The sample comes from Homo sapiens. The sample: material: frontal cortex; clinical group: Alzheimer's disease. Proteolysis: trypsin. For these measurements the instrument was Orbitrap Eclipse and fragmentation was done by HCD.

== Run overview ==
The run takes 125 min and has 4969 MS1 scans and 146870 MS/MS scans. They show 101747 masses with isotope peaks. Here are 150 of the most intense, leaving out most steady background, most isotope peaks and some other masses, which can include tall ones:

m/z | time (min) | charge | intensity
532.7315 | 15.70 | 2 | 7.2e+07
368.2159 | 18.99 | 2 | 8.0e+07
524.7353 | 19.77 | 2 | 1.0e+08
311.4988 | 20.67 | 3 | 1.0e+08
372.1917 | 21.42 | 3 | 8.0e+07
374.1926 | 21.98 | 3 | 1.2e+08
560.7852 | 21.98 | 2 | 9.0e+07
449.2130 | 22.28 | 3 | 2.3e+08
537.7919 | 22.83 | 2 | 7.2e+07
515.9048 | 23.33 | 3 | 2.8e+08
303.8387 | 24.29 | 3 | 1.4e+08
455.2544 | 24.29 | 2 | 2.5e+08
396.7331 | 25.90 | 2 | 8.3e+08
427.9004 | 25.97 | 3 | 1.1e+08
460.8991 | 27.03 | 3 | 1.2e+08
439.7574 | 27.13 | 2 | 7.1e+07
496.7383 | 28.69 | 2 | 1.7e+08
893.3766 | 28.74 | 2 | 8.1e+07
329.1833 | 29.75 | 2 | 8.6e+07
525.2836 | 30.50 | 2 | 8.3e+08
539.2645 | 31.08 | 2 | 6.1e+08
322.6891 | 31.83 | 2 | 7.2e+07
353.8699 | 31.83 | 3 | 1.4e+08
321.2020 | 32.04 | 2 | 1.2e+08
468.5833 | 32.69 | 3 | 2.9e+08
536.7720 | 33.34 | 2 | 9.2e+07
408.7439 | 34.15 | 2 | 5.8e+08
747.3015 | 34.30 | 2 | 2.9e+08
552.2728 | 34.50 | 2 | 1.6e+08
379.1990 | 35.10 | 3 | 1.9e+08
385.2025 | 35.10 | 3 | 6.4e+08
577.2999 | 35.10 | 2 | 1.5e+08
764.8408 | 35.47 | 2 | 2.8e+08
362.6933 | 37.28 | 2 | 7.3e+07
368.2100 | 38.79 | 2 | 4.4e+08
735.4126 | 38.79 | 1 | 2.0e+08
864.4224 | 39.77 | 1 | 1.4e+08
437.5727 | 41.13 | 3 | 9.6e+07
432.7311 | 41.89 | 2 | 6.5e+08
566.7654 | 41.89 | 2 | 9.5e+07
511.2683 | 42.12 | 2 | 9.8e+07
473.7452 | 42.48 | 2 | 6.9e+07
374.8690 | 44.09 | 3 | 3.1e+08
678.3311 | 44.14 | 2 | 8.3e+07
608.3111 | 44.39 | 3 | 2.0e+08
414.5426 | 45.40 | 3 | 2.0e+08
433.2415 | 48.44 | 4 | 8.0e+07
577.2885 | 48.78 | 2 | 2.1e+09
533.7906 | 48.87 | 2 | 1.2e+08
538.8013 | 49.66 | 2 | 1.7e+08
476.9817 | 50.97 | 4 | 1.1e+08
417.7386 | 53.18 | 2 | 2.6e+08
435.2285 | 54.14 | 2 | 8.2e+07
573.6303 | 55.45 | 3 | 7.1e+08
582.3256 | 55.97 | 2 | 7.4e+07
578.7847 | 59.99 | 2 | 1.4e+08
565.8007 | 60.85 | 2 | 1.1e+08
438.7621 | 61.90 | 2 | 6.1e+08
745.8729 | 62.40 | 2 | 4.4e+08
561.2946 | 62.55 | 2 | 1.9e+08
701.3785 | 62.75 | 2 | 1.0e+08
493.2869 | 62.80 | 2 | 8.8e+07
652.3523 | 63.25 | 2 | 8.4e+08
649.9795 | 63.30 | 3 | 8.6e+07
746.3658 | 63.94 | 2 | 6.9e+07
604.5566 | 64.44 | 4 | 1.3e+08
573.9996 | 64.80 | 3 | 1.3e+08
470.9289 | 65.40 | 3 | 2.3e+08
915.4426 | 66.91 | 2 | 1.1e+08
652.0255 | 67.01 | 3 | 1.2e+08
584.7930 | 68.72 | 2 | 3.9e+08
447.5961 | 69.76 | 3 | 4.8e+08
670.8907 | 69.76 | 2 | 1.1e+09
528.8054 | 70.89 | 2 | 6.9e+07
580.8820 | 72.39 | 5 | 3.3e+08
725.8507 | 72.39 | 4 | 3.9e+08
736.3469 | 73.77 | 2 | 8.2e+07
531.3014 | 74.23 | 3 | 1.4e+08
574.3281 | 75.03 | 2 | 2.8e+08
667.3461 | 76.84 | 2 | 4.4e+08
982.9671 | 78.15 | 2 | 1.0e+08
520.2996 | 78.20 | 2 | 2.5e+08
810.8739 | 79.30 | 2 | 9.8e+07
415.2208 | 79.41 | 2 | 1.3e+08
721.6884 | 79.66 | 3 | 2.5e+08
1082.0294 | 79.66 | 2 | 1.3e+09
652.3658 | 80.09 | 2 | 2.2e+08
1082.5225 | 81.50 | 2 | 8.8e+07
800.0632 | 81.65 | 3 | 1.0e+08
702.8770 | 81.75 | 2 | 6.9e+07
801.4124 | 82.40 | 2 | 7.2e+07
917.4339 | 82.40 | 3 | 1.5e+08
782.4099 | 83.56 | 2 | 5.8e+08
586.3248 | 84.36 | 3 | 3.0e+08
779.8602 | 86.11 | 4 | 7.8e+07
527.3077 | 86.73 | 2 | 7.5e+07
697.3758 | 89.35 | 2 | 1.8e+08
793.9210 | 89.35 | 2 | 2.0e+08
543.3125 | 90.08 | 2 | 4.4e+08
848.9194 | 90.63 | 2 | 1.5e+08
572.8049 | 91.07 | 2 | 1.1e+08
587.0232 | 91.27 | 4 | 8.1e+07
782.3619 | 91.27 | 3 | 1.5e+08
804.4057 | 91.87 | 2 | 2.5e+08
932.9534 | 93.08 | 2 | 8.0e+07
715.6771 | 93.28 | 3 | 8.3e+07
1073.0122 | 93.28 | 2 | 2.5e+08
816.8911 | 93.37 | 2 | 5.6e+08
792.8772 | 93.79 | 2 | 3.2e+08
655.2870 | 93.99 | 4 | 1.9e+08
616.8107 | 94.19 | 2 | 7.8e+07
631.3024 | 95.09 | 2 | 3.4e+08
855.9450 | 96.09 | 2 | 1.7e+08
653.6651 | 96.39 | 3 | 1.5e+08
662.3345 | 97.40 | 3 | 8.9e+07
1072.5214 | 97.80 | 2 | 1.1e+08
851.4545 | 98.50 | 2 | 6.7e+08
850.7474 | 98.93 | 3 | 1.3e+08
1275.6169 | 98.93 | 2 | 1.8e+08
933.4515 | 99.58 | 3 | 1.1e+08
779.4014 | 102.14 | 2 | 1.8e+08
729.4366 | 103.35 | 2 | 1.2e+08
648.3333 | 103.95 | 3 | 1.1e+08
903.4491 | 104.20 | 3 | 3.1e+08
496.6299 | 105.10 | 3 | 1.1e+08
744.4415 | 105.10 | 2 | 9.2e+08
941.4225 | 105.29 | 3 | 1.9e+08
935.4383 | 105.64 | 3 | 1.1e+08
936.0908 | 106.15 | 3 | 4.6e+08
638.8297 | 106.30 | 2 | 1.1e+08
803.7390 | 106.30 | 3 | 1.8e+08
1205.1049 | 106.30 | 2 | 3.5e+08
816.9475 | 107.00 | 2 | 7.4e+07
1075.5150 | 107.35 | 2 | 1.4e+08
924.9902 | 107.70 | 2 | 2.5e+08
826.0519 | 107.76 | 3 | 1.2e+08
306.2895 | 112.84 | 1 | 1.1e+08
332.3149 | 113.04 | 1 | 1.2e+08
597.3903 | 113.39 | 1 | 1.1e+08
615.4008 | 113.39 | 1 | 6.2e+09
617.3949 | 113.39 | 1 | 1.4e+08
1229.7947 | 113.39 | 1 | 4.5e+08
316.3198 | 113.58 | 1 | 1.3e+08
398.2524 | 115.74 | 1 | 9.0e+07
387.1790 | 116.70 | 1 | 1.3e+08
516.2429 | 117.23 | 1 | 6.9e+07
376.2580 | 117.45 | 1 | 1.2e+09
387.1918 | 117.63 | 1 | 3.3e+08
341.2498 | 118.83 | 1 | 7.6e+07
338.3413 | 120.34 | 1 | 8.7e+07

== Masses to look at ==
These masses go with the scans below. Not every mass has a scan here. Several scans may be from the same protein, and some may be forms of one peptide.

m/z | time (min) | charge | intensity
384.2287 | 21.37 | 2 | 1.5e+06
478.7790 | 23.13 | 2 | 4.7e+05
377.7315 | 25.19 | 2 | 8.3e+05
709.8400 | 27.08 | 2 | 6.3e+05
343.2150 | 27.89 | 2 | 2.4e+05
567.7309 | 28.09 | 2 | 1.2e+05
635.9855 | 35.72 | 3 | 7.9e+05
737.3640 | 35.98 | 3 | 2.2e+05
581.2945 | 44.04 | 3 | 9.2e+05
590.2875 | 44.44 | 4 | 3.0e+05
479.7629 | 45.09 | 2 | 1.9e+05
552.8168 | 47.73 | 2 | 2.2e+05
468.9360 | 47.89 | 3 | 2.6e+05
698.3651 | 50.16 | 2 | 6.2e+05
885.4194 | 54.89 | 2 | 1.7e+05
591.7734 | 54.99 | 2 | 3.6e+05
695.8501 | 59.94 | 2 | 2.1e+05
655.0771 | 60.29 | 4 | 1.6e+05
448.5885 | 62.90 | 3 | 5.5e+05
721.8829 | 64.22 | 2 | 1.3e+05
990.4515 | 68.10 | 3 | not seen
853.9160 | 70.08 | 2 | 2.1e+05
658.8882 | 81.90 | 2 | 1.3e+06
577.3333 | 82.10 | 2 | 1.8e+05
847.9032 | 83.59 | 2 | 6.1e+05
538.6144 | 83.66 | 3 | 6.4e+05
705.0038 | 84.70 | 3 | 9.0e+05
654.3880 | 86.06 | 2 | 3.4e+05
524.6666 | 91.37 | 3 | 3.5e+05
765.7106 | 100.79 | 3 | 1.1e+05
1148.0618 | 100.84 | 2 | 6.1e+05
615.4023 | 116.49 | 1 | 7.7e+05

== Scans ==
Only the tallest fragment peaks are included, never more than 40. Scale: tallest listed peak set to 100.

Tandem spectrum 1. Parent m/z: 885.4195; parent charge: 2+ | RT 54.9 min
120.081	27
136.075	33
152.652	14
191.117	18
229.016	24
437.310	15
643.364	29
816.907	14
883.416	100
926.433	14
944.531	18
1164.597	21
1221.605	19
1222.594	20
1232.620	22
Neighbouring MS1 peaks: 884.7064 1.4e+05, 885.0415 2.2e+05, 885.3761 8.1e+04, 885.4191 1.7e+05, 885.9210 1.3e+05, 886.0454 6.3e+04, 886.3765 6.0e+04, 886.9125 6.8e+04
Fragment matches:
y8	883.416
y11 +PAI	1164.597
y12 +G	1221.605
imm(F)	120.081
imm(Y)	136.075
Rank 1: FSDQAGPAIPTSNSYSK 0.60

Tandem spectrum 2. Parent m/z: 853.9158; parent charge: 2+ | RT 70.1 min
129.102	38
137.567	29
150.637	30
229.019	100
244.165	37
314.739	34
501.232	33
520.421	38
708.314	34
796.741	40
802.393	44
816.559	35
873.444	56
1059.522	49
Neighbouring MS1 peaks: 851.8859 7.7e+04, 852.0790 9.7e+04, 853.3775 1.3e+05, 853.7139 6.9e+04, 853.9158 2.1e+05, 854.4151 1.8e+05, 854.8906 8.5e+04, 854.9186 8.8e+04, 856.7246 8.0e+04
Fragment matches:
y2 +PK	244.165
y8	802.393
y9 +A	873.444
y11 +SV	1059.522
b6	501.232
y1-H2O	129.102
Rank 1: EGSGLGFSVAGGTDVEPK 0.90

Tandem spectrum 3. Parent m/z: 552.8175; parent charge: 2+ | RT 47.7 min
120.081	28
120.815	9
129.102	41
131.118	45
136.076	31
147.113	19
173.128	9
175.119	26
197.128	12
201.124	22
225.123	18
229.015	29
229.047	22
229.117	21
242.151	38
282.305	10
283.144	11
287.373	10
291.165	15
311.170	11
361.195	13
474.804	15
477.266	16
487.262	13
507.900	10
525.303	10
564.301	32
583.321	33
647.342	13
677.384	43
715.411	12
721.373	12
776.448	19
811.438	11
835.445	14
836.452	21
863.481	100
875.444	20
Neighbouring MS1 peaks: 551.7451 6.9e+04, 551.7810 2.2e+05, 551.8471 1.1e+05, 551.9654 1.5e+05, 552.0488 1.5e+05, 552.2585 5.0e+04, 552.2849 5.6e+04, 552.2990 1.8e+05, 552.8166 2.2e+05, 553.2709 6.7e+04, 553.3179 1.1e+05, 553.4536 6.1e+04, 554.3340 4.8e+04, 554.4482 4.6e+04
Fragment matches:
y1 +K	147.113
y3 +GS	291.165
y5 +SV	477.266
y6 +S	564.301
y7 +L	677.384
y8 +V	776.448
y9 +S	863.481
b2 +LQ	242.151
b7	715.411
y1-H2O	129.102
y10-H2O²⁺	487.262
b2-NH3	225.123
b3-H2O	311.170
int(LS-CO)	173.128
int(LS)	201.124
Rank 1: LQSVLSSVGSK 0.99

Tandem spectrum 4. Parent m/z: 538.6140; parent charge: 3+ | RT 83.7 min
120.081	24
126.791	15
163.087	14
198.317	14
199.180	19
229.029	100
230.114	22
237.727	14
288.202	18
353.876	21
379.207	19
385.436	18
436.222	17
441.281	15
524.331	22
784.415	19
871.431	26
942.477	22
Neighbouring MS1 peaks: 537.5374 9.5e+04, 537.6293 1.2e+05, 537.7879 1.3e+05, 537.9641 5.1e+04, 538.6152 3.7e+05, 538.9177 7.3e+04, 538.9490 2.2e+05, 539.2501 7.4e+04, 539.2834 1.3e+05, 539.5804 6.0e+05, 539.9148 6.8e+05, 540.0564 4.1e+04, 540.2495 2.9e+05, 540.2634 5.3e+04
Fragment matches:
y2 +LR	288.202
y4 +VH	524.331
y6 +EM	784.415
y7 +S	871.431
y7²⁺	436.222
y8 +A	942.477
Rank 1: DTTQLLASEMVHLR 0.90

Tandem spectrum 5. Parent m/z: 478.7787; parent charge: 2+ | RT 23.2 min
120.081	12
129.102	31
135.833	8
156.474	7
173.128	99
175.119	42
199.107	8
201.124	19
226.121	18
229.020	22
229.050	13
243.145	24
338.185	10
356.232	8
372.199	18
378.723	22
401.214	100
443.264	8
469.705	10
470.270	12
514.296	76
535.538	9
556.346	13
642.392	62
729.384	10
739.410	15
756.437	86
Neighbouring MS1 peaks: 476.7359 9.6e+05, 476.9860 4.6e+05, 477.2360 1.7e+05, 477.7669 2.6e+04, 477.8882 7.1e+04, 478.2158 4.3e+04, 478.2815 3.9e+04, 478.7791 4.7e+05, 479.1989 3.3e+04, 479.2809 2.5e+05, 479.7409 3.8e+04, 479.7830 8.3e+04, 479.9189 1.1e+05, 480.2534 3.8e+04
Fragment matches:
y1 +R	175.119
y3 +PE	401.214
y4 +I	514.296
y5 +K	642.392
y6 +N	756.437
y6²⁺	378.723
b2 +SL	201.124
b4 +NK	443.264
b5 +I	556.346
y6-NH3	739.410
a2	173.128
precursor-NH3²⁺	470.270
int(NK)	243.145
int(LNK)	356.232
Rank 1: SLNKIPER 0.99

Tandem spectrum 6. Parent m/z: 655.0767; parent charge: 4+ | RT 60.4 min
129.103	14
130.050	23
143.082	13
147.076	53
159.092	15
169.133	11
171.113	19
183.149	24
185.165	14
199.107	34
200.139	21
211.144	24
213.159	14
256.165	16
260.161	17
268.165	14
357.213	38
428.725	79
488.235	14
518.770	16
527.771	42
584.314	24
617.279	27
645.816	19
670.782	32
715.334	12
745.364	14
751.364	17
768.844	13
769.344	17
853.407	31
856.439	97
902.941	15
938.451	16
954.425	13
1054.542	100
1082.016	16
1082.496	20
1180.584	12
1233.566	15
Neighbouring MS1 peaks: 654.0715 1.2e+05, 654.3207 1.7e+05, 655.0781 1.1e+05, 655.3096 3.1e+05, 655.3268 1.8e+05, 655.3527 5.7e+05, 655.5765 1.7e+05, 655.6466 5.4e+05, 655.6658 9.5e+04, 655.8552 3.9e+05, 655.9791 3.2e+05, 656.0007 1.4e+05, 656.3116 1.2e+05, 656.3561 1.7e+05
Fragment matches:
y13²⁺	745.364
y15²⁺ +SE	853.407
y16²⁺ +V	902.941
y17²⁺ +A	938.451
y20²⁺ +SAE	1082.016
b2 +IV	213.159
y6-H2O	715.334
y9-H2O	1054.542
y9-H2O²⁺	527.771
a2	185.165
Rank 1: IVEISAEAVSETVC[Carbamidomethyl]GNKPAESDRR 0.90

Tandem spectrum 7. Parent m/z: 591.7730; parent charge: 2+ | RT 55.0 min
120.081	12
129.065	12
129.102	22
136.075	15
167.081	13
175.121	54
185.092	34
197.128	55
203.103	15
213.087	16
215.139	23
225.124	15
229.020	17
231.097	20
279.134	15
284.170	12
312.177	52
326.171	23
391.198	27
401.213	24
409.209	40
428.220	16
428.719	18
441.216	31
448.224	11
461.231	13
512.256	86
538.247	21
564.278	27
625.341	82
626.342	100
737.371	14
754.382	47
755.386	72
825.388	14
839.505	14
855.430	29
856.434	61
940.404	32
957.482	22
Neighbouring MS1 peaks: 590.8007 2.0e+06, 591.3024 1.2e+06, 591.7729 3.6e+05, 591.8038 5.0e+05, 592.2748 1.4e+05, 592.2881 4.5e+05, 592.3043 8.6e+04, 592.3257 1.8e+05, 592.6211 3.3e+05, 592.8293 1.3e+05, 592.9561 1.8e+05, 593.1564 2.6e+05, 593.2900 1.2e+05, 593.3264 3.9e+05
Fragment matches:
y1 +R	175.121
y3 +PE	401.213
y4 +Y	564.278
y6 +NF	825.388
y7 +D	940.404
b2-H2O	225.124
a2	215.139
imm(F)	120.081
imm(Y)	136.075
Rank 1: EIDNFYPER 0.85

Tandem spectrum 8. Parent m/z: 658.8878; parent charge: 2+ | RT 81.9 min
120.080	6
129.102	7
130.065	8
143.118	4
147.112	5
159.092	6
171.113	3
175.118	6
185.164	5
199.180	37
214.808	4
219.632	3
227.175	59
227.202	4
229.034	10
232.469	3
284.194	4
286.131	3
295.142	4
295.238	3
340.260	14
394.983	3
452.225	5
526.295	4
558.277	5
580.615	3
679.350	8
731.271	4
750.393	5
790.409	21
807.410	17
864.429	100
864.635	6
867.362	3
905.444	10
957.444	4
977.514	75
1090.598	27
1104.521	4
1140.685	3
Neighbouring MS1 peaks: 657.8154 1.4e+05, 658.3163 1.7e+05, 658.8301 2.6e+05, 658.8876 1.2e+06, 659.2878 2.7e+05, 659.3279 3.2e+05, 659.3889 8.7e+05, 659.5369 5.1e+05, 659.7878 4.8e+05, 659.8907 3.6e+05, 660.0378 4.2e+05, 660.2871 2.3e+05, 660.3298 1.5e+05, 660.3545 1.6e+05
Fragment matches:
y1 +R	175.118
y3 +NY	452.225
y5 +NI	679.350
y6 +A	750.393
y7 +G	807.410
y8 +G	864.429
y9 +L	977.514
y10 +I	1090.598
b2 +LL	227.175
b3 +I	340.260
a2	199.180
int(LG-CO)	143.118
int(LG)	171.113
int(ILG)	284.194
Rank 1: LLILGGANINYR 0.99

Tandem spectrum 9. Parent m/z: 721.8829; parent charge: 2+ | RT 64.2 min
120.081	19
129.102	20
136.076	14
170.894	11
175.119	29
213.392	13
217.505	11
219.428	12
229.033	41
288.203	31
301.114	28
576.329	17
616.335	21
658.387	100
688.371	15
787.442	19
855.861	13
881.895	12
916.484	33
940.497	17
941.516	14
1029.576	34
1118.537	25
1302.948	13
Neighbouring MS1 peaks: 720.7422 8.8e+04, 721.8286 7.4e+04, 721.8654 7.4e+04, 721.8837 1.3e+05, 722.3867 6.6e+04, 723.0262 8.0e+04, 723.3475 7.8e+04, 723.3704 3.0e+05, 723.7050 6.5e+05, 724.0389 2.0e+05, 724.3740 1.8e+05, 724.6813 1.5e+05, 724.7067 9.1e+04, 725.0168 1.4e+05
Fragment matches:
y1 +R	175.119
y6	688.371
y7 +V	787.442
y8 +E	916.484
y9 +L	1029.576
b3 +GDQ	301.114
Rank 1: GDQILEVNSVNVR 0.99

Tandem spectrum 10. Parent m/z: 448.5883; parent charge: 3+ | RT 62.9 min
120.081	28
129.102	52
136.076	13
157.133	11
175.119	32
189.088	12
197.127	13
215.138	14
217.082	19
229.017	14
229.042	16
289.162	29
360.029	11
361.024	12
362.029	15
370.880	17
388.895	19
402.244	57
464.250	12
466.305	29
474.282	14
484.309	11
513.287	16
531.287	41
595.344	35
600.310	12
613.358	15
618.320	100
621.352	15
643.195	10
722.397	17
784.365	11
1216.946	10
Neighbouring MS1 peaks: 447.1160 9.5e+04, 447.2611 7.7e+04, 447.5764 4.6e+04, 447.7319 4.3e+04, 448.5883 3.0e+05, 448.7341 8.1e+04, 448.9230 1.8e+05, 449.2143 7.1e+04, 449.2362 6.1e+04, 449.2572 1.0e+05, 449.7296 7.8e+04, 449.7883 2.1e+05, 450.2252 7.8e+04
Fragment matches:
y1 +R	175.119
y2 +N	289.162
y3 +L	402.244
y4 +E	531.287
y5 +S	618.320
b4	484.309
b5 +E	613.358
y4-H2O	513.287
y5-H2O	600.310
b4-H2O	466.305
b5-H2O	595.344
a2	215.138
int(SE-CO)	189.088
int(SE)	217.082
Rank 1: EIKIEISELNR 0.99

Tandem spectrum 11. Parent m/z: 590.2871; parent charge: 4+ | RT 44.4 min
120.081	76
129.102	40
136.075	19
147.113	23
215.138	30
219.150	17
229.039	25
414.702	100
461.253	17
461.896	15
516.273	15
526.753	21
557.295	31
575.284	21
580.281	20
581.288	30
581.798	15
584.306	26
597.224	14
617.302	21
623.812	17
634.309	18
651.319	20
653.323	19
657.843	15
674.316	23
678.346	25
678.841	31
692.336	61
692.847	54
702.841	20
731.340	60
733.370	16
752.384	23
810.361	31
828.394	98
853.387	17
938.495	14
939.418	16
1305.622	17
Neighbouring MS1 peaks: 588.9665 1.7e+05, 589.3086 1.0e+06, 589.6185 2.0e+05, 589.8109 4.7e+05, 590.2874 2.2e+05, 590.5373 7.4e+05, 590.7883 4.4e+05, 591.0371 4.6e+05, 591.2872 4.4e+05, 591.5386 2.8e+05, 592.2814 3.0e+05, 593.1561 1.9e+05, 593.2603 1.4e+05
Fragment matches:
y6	617.302
y7 +G	674.316
y8 +G	731.340
y9 +P	828.394
y9²⁺	414.702
b6	597.224
b10²⁺	526.753
b11²⁺ +P	575.284
b12²⁺ +P	623.812
b13²⁺ +H	692.336
b13³⁺	461.896
b17³⁺	581.288
imm(F)	120.081
Rank 1: TDHGADIVSRPPHFPGGPNSGSR 0.90

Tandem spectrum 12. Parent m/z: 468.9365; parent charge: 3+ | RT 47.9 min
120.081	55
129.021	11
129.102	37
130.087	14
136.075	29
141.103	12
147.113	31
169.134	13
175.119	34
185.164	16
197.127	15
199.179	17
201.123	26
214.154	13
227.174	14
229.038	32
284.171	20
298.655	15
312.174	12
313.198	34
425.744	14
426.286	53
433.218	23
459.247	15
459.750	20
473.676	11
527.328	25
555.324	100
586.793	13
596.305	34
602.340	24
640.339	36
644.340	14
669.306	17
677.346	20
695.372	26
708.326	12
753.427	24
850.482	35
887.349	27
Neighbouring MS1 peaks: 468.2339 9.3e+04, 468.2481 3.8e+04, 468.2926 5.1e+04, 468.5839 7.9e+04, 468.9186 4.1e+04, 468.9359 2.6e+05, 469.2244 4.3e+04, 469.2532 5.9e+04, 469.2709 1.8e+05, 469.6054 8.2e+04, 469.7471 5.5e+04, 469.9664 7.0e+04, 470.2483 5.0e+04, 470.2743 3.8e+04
Fragment matches:
y1 +K	147.113
y2 +H	284.171
y5 +ENL	640.339
y6 +L	753.427
y7 +P	850.482
y7²⁺	425.744
b3 +RGV	313.198
b4 +L	426.286
b5 +E	555.324
y1-H2O	129.102
y1-NH3	130.087
a5	527.328
Rank 1: RGVLEPLENLHK 0.99

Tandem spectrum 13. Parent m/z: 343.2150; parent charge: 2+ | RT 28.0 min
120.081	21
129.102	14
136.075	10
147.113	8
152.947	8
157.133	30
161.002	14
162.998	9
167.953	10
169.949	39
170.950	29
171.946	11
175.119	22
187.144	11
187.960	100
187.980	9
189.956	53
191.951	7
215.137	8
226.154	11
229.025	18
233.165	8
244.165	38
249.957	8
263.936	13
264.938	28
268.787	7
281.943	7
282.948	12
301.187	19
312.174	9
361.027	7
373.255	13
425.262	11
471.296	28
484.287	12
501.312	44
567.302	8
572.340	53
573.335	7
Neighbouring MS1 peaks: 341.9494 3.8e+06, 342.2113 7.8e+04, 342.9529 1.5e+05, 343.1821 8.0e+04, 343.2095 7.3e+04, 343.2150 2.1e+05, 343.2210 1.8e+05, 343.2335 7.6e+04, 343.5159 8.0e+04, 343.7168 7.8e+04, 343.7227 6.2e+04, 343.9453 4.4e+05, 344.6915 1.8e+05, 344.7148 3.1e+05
Fragment matches:
y1 +K	147.113
y2 +P	244.165
y3 +G	301.187
y5 +GI	471.296
y6 +T	572.340
b2 +LT	215.137
y1-H2O	129.102
y2-H2O	226.154
a2	187.144
Rank 1: LTGIGPK 0.85

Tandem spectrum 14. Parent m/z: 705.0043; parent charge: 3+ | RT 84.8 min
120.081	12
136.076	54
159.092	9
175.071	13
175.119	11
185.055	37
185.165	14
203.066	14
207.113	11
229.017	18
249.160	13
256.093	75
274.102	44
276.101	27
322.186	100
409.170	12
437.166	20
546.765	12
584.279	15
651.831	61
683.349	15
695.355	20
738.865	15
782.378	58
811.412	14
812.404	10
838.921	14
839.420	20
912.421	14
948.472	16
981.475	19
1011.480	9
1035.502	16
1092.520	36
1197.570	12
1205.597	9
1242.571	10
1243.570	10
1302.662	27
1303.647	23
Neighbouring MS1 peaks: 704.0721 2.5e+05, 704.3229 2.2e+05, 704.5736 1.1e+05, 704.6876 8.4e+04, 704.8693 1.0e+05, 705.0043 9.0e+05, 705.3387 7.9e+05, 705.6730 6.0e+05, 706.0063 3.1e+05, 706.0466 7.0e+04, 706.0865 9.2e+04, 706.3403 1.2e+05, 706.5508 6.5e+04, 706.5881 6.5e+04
Fragment matches:
y1 +R	175.119
y2 +F	322.186
y4 +FD	584.279
y5 +V	683.349
y6 +Q	811.412
y7 +H	948.472
y8 +S	1035.502
y9 +G	1092.520
y9²⁺	546.765
y10 +L	1205.597
y11 +P	1302.662
y11²⁺	651.831
y12²⁺ +S	695.355
y13²⁺ +S	738.865
y14²⁺ +S	782.378
y15²⁺ +I	838.921
b2 +DS	203.066
b3 +A	274.102
b4 +Y	437.166
b2-H2O	185.055
b3-H2O	256.093
a2	175.071
a4	409.170
imm(F)	120.081
imm(Y)	136.076
y15²⁺ M+1	839.420
Rank 1: DSAYISSSPLGSHQVFDFR 0.99

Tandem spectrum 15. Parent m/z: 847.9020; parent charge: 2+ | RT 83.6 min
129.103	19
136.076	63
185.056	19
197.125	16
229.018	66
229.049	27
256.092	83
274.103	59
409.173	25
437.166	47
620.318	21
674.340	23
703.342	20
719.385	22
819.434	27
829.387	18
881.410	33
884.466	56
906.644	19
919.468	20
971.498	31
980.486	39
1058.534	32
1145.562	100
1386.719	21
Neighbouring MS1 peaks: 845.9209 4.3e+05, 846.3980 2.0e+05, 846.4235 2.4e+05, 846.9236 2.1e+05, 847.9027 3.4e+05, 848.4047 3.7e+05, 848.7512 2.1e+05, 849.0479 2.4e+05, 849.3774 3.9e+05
Compared with scan 14, this peptide measures about 418.20 Da lighter. Shared peaks include scan 14's b3 and b4. Shifted by that mass: that scan's y11 to 884.466 (y8 here).
Fragment matches:
y8	884.466
y9 +S	971.498
y10 +S	1058.534
y11 +S	1145.562
b3 +DSA	274.103
b4 +Y	437.166
b2-H2O	185.056
b3-H2O	256.092
a4	409.173
int(PLGSHQ)	620.318
imm(Y)	136.076
Rank 1: DSAYISSSPLGSHQVF 0.90

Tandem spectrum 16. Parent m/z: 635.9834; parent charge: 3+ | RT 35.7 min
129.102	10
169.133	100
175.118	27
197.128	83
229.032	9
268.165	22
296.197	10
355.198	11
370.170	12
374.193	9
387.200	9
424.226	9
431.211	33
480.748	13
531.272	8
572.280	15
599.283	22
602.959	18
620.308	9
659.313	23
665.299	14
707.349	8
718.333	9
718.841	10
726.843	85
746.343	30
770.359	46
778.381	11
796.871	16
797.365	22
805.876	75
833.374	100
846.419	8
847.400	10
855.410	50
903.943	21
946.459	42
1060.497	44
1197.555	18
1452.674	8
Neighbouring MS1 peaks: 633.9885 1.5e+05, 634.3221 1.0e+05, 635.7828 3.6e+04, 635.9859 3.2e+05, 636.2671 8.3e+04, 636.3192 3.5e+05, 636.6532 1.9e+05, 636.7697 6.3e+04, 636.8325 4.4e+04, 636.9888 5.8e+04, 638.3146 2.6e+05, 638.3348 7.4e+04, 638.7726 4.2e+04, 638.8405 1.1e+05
Fragment matches:
y1 +R	175.118
y3 +PD	387.200
y6 +GGA	572.280
y7 +S	659.313
y8 +S	746.343
y9 +S	833.374
y10 +I	946.459
y11 +N	1060.497
y12 +H	1197.555
y12²⁺	599.283
y15 +PSA	1452.674
y15²⁺	726.843
y16²⁺ +S	770.359
y17²⁺ +A	805.876
y18²⁺ +V	855.410
y19²⁺ +P	903.943
y19³⁺	602.959
b2 +VP	197.128
b3 +V	296.197
b10²⁺	480.748
y3-NH3	370.170
y15-NH3²⁺	718.333
y17-H2O²⁺	796.871
y17-NH3²⁺	797.365
y18-H2O²⁺	846.419
a2	169.133
int(PVA)	268.165
int(PVAS)	355.198
y15-NH3²⁺ M+1	718.841
Rank 1: VPVASPSAHNISSSGGAPDR 0.99

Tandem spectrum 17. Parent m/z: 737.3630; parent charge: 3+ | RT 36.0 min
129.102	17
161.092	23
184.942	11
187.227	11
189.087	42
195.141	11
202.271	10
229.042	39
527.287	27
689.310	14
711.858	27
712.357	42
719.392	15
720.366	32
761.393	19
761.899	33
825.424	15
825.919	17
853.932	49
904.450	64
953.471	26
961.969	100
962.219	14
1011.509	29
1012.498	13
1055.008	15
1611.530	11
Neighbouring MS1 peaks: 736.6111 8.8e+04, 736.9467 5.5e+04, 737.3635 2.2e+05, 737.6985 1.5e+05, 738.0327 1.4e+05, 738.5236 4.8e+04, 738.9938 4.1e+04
Fragment matches:
y5	527.287
y9	953.471
y13²⁺	711.858
y14²⁺ +V	761.393
y15²⁺ +Q	825.424
y16²⁺ +G	853.932
y17²⁺ +T	904.450
y18²⁺ +D	961.969
y19²⁺ +V	1011.509
y20²⁺ +S	1055.008
b2 +TS	189.087
b7	689.310
a2	161.092
y13²⁺ M+1	712.357
y14²⁺ M+1	761.899
y15²⁺ M+1	825.919
Rank 1: TSVDTGQVSRPENPSQPASPR 0.99

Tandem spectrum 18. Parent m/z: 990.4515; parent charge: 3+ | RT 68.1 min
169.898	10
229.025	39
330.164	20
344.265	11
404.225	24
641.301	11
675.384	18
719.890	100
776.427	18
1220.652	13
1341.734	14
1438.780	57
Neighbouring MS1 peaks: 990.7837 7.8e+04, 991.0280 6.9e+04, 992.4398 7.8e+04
Fragment matches:
y3 +TQR	404.225
y6 +SAI	675.384
y7 +T	776.427
b3 +VTE	330.164
Rank 1: VTEVQPGDQYSM[Oxidation]EVQDENQTSAITQR 0.60

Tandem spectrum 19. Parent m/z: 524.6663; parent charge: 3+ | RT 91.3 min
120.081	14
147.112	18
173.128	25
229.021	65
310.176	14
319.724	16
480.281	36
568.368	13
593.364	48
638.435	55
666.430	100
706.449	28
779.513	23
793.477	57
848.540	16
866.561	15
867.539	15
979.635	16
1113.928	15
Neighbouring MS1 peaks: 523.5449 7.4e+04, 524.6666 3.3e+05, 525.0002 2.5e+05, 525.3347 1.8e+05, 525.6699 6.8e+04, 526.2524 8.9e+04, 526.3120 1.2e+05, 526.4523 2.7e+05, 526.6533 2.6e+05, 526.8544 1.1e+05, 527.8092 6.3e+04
Fragment matches:
y1 +K	147.112
y2 +Y	310.176
y4 +GL	480.281
y5 +I	593.364
y6 +I	706.449
y7 +S	793.477
b6	666.430
b7 +I	779.513
b9 +SI	979.635
b8-H2O	848.540
a6	638.435
Rank 1: LIRPSVISIIGLYK 0.99

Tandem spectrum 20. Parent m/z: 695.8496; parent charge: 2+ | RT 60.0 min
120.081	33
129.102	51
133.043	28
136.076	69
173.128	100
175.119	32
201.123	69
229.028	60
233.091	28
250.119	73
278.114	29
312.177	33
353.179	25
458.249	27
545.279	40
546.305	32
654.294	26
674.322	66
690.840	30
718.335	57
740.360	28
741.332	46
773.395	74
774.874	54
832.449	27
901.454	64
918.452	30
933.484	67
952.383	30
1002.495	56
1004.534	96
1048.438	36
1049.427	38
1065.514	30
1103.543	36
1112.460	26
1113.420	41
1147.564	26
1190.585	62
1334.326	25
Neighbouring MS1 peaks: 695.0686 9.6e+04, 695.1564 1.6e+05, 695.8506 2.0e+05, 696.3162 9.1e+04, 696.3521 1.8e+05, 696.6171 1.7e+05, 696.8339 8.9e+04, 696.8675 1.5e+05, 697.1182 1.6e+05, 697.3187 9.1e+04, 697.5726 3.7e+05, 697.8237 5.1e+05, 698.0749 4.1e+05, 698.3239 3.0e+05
Fragment matches:
y1 +R	175.119
y3 +PW	458.249
y4 +S	545.279
y5 +E	674.322
y6 +V	773.395
y7 +Q	901.454
y8 +T	1002.495
y9 +T	1103.543
y10 +S	1190.585
b2 +SL	201.123
a2	173.128
Rank 1: SLSTTQVESPWR 0.99

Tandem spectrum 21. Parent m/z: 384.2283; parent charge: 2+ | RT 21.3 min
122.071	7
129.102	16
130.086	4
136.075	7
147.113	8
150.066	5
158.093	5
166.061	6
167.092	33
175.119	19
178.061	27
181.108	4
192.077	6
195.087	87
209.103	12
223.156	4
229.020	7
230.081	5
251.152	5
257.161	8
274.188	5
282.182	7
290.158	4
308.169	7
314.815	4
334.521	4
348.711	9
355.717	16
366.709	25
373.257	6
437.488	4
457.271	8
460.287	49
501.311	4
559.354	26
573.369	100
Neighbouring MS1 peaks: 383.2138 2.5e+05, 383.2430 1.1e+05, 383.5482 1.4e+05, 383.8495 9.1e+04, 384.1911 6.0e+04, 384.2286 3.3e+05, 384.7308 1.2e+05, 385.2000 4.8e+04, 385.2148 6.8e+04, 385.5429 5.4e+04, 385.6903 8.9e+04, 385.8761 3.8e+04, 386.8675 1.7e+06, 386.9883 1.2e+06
Fragment matches:
y1 +R	175.119
y2 +V	274.188
y3 +V	373.257
y4 +S	460.287
y5 +L	573.369
y6²⁺ +H	355.717
b2 +GH	195.087
b3 +L	308.169
y1-NH3	158.093
y2-NH3	257.161
b3-H2O	290.158
a2	167.092
int(HL-CO)	223.156
int(HL)	251.152
Rank 1: GHLSVVR 0.99

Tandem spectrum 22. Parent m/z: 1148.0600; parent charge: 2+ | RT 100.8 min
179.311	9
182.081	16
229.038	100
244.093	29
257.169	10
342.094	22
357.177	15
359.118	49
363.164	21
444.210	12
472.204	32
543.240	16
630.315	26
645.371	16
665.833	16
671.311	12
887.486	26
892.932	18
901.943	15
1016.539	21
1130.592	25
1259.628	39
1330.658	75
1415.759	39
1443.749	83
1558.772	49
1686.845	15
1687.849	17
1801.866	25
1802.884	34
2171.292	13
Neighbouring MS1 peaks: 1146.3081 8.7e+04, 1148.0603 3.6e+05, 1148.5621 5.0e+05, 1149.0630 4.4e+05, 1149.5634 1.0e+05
Fragment matches:
y1 +Y	182.081
b5	645.371
b7 +LE	887.486
b8 +E	1016.539
b9 +N	1130.592
b10 +E	1259.628
b10²⁺	630.315
b11 +A	1330.658
b11²⁺	665.833
b12 +I	1443.749
b13 +D	1558.772
b14 +Q	1686.845
b15 +D	1801.866
y3-H2O	363.164
b15-NH3²⁺	892.932
a12	1415.759
int(EN)	244.093
int(IDQ)	357.177
int(DQD)	359.118
int(IDQD)	472.204
b14 M+1	1687.849
b15 M+1	1802.884
Rank 1: IFLDRLEENEAIDQDLQAY 0.99

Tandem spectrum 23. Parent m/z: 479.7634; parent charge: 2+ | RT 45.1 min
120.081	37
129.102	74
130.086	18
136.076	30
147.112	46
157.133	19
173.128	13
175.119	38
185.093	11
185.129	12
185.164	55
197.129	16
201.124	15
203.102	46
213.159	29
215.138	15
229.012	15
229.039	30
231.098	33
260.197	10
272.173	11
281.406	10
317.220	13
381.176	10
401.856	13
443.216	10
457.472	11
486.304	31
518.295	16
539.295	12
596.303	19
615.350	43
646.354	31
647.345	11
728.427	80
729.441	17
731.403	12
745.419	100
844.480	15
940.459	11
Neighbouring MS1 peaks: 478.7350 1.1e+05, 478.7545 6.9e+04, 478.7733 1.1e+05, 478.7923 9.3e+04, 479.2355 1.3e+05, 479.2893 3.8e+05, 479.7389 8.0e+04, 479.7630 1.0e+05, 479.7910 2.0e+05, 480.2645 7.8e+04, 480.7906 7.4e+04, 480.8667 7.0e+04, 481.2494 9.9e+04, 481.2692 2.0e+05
Fragment matches:
y1 +R	175.119
y2 +P	272.173
y4 +IT	486.304
y5 +E	615.350
y6 +L	728.427
b2 +TE	231.098
a2	203.102
Rank 1: TELEITPR 0.98

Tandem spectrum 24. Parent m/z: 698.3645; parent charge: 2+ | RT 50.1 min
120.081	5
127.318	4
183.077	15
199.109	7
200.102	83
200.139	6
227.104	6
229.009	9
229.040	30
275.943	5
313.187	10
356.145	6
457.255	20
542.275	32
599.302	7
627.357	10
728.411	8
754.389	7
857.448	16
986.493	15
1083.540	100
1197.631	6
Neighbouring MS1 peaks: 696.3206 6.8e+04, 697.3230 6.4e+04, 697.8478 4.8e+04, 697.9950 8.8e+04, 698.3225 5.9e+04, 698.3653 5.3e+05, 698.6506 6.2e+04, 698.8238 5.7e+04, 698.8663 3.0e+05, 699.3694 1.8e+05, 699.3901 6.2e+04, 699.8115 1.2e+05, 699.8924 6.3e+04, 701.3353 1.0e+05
Fragment matches:
y4	457.255
y6 +GL	627.357
y7 +T	728.411
y8 +E	857.448
y9 +E	986.493
y10 +P	1083.540
y10²⁺	542.275
b2 +AQ	200.102
b3 +I	313.187
b2-NH3	183.077
int(PE-CO)	199.109
int(PE)	227.104
int(PEE)	356.145
Rank 1: AQIPEETGLPQGR 0.99

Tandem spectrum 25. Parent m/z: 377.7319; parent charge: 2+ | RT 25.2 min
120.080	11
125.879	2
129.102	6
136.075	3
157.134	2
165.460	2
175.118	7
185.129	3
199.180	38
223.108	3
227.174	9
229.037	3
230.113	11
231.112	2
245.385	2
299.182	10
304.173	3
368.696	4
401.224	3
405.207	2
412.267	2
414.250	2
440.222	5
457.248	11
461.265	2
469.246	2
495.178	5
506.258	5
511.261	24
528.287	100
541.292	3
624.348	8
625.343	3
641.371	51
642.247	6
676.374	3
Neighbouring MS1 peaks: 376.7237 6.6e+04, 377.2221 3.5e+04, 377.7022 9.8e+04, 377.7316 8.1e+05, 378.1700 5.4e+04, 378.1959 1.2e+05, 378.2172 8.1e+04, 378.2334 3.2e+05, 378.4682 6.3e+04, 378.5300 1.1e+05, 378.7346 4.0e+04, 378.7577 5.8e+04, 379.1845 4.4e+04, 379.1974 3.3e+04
Fragment matches:
y1 +R	175.118
y4 +PQG	457.248
y5 +A	528.287
y6 +L	641.371
b2 +LL	227.174
y4-NH3	440.222
y5-NH3	511.261
y6-NH3	624.348
a2	199.180
int(LA-CO)	157.134
int(LA)	185.129
Rank 1: LLAPQGR 0.95

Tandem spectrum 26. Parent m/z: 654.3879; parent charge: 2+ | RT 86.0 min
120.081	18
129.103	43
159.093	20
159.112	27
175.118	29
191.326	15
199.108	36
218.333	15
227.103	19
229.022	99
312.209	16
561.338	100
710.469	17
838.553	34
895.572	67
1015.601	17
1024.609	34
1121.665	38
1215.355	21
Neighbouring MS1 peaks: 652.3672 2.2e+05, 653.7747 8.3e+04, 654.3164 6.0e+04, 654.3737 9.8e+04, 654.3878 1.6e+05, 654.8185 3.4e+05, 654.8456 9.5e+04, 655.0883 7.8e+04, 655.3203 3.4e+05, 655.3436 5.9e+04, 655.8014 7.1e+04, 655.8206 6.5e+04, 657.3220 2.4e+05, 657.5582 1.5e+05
Fragment matches:
y1 +R	175.118
y7	838.553
y8 +G	895.572
y9 +E	1024.609
y10 +P	1121.665
y10²⁺	561.338
a2	159.112
int(PE-CO)	199.108
int(PE)	227.103
Rank 1: SVPEGPVQLLIR 0.90

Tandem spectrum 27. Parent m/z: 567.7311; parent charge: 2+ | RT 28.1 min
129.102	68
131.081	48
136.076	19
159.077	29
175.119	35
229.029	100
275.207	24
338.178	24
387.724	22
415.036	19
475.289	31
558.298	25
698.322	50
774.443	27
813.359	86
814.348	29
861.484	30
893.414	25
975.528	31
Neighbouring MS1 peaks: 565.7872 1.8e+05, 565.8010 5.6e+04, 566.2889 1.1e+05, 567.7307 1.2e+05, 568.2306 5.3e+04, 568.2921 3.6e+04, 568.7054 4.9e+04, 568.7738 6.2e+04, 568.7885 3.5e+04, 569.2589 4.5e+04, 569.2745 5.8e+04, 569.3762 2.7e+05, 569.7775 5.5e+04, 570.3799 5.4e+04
Fragment matches:
y1 +R	175.119
y2 +Y	338.178
y5 +SC[Carbamidomethyl]L	698.322
y6 +D	813.359
imm(Y)	136.076
Rank 1: SSM[Oxidation]DSC[Carbamidomethyl]LYR 0.99

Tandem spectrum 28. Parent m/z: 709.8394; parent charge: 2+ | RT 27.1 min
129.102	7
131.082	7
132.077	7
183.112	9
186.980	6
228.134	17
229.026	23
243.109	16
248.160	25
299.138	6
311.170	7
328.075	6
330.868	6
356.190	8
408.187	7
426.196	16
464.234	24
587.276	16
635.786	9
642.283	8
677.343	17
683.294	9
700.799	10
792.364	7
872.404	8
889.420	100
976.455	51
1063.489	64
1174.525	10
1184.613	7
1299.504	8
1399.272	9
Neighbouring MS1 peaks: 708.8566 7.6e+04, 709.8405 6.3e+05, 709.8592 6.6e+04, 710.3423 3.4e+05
Fragment matches:
y2 +TK	248.160
y4 +TD	464.234
y6 +NV	677.343
y7 +D	792.364
y8 +P	889.420
y9 +S	976.455
y10 +S	1063.489
b2 +LN	228.134
b3 +Q	356.190
y1-H2O	129.102
y8-NH3	872.404
y11-NH3	1174.525
y11-H2O²⁺	587.276
b4-NH3	426.196
int(NQ)	243.109
Rank 1: LNQSSPDNVTDTK 0.99

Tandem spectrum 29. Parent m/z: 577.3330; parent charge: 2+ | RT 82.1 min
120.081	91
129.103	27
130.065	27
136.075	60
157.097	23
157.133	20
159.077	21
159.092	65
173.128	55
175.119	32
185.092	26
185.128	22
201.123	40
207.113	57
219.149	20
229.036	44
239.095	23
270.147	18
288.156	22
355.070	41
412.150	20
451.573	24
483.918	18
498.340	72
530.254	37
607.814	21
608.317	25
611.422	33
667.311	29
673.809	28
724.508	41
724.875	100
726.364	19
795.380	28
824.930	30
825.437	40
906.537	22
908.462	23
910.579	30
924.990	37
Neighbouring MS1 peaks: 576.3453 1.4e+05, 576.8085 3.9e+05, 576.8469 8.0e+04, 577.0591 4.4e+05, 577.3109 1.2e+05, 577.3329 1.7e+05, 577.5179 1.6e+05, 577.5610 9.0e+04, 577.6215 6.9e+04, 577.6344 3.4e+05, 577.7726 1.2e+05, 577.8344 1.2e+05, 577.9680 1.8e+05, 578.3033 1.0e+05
Fragment matches:
y1 +R	175.119
y4 +PIL	498.340
y5 +L	611.422
y6 +L	724.508
y8 +GE	910.579
b4-H2O	412.150
Rank 1: ENGELLPILR 0.90

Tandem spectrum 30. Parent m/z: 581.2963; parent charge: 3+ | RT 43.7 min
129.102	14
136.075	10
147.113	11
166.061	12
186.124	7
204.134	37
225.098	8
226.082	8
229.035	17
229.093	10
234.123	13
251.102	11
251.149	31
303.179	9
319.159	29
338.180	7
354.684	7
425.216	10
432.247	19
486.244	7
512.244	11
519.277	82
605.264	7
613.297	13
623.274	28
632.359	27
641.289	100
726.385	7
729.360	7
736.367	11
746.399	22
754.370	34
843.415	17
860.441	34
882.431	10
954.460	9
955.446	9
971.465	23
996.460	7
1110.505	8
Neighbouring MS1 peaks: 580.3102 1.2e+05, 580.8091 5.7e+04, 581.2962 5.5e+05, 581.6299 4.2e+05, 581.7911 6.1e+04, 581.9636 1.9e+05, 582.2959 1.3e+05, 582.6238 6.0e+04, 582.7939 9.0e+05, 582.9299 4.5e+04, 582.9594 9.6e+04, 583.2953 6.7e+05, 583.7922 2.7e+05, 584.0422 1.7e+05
Fragment matches:
y1 +K	147.113
y2 +G	204.134
y3 +N[Deamidated]	319.159
y4 +L	432.247
y5 +S	519.277
y6 +I	632.359
y7 +N	746.399
y8 +N	860.441
b2 +IH	251.149
b3 +S	338.180
b4 +S	425.216
b5 +S	512.244
b6 +E	641.289
b7 +I	754.370
b8 +Q	882.431
b9 +N	996.460
b10 +N	1110.505
y1-H2O	129.102
y2-H2O	186.124
y8-NH3	843.415
y9-NH3	971.465
y9-NH3²⁺	486.244
b6-H2O	623.274
b7-H2O	736.367
int(HS)	225.098
int(NN)	229.093
Rank 1: IHSSSEIQNNISLN[Deamidated]GK 0.99

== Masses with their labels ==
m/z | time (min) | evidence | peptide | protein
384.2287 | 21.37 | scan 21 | GHLSVVR | TANC2
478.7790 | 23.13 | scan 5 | SLNKIPER | TANC2
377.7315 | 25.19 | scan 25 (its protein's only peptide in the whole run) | LLAPQGR | CCDC191 (rests on one peptide)
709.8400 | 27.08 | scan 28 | LNQSSPDNVTDTK | CAMSAP2
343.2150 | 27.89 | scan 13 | LTGIGPK | CAMSAP2
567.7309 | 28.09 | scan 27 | SSM[Oxidation]DSC[Carbamidomethyl]LYR | TANC2
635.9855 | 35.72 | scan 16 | VPVASPSAHNISSSGGAPDR | MARK2
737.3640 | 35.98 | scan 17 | TSVDTGQVSRPENPSQPASPR | PDZD2
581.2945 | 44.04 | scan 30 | IHSSSEIQNNISLN[Deamidated]GK | TANC2
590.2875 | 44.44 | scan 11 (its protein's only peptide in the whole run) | TDHGADIVSRPPHFPGGPNSGSR | MAP4 (rests on one peptide)
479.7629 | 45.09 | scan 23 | TELEITPR | PDZD2
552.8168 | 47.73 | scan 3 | LQSVLSSVGSK | PDZD2
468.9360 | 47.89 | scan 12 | RGVLEPLENLHK | TANC2
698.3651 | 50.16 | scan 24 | AQIPEETGLPQGR | CAMSAP2
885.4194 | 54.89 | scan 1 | FSDQAGPAIPTSNSYSK (uncertain) | a variant or close relative of MARK2, if the peptide is right
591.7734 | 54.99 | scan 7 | EIDNFYPER | SSH3
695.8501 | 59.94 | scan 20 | SLSTTQVESPWR | PDZD2
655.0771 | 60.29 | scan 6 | IVEISAEAVSETVC[Carbamidomethyl]GNKPAESDRR | PDZD2
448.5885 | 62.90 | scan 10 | EIKIEISELNR | KRT2 (or a close relative), a contaminant
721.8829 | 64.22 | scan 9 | GDQILEVNSVNVR | PDZD2
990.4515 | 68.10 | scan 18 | VTEVQPGDQYSM[Oxidation]EVQDENQTSAITQR (uncertain) | TANC2, if the peptide is right
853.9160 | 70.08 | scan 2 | EGSGLGFSVAGGTDVEPK | PDZD2
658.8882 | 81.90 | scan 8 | LLILGGANINYR | TANC2
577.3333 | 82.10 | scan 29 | ENGELLPILR | GLRX3
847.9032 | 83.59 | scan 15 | DSAYISSSPLGSHQVF | TANC2
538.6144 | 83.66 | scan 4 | DTTQLLASEMVHLR | CAMSAP2
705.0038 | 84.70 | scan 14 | DSAYISSSPLGSHQVFDFR | TANC2
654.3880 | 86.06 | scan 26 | SVPEGPVQLLIR | PDZD2
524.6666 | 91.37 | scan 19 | LIRPSVISIIGLYK | PDZD2
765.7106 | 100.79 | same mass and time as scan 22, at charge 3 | IFLDRLEENEAIDQDLQAY | TANC2
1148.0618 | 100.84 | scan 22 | IFLDRLEENEAIDQDLQAY | TANC2
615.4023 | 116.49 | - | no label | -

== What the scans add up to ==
- Scans 2, 3, 6, 9, 17, 19, 20, 23 and 26: 9 peptides of PDZ domain-containing protein 2 (PDZD2, O15018). These scans cover residues 566-591, 775-787, 1252-1272, 2092-2115, 2512-2519, 2590-2600, 2629-2646 and 2822-2833 of its 2839 residues.
- Scans 4, 13, 24 and 28: 4 peptides of Calmodulin-regulated spectrin-associated protein 2 (CAMSAP2, Q08AD1). These scans cover residues 595-607, 739-765 and 1425-1431 of its 1489 residues.
- Scans 5, 8, 12, 14, 15, 21, 22, 27 and 30: 9 peptides of Protein TANC2 (TANC2, Q9HCD6). These scans cover residues 219-227, 238-245, 517-528, 595-613, 618-633, 868-879, 1144-1150 and 1451-1469 of its 1990 residues. Scan 18 may belong here too.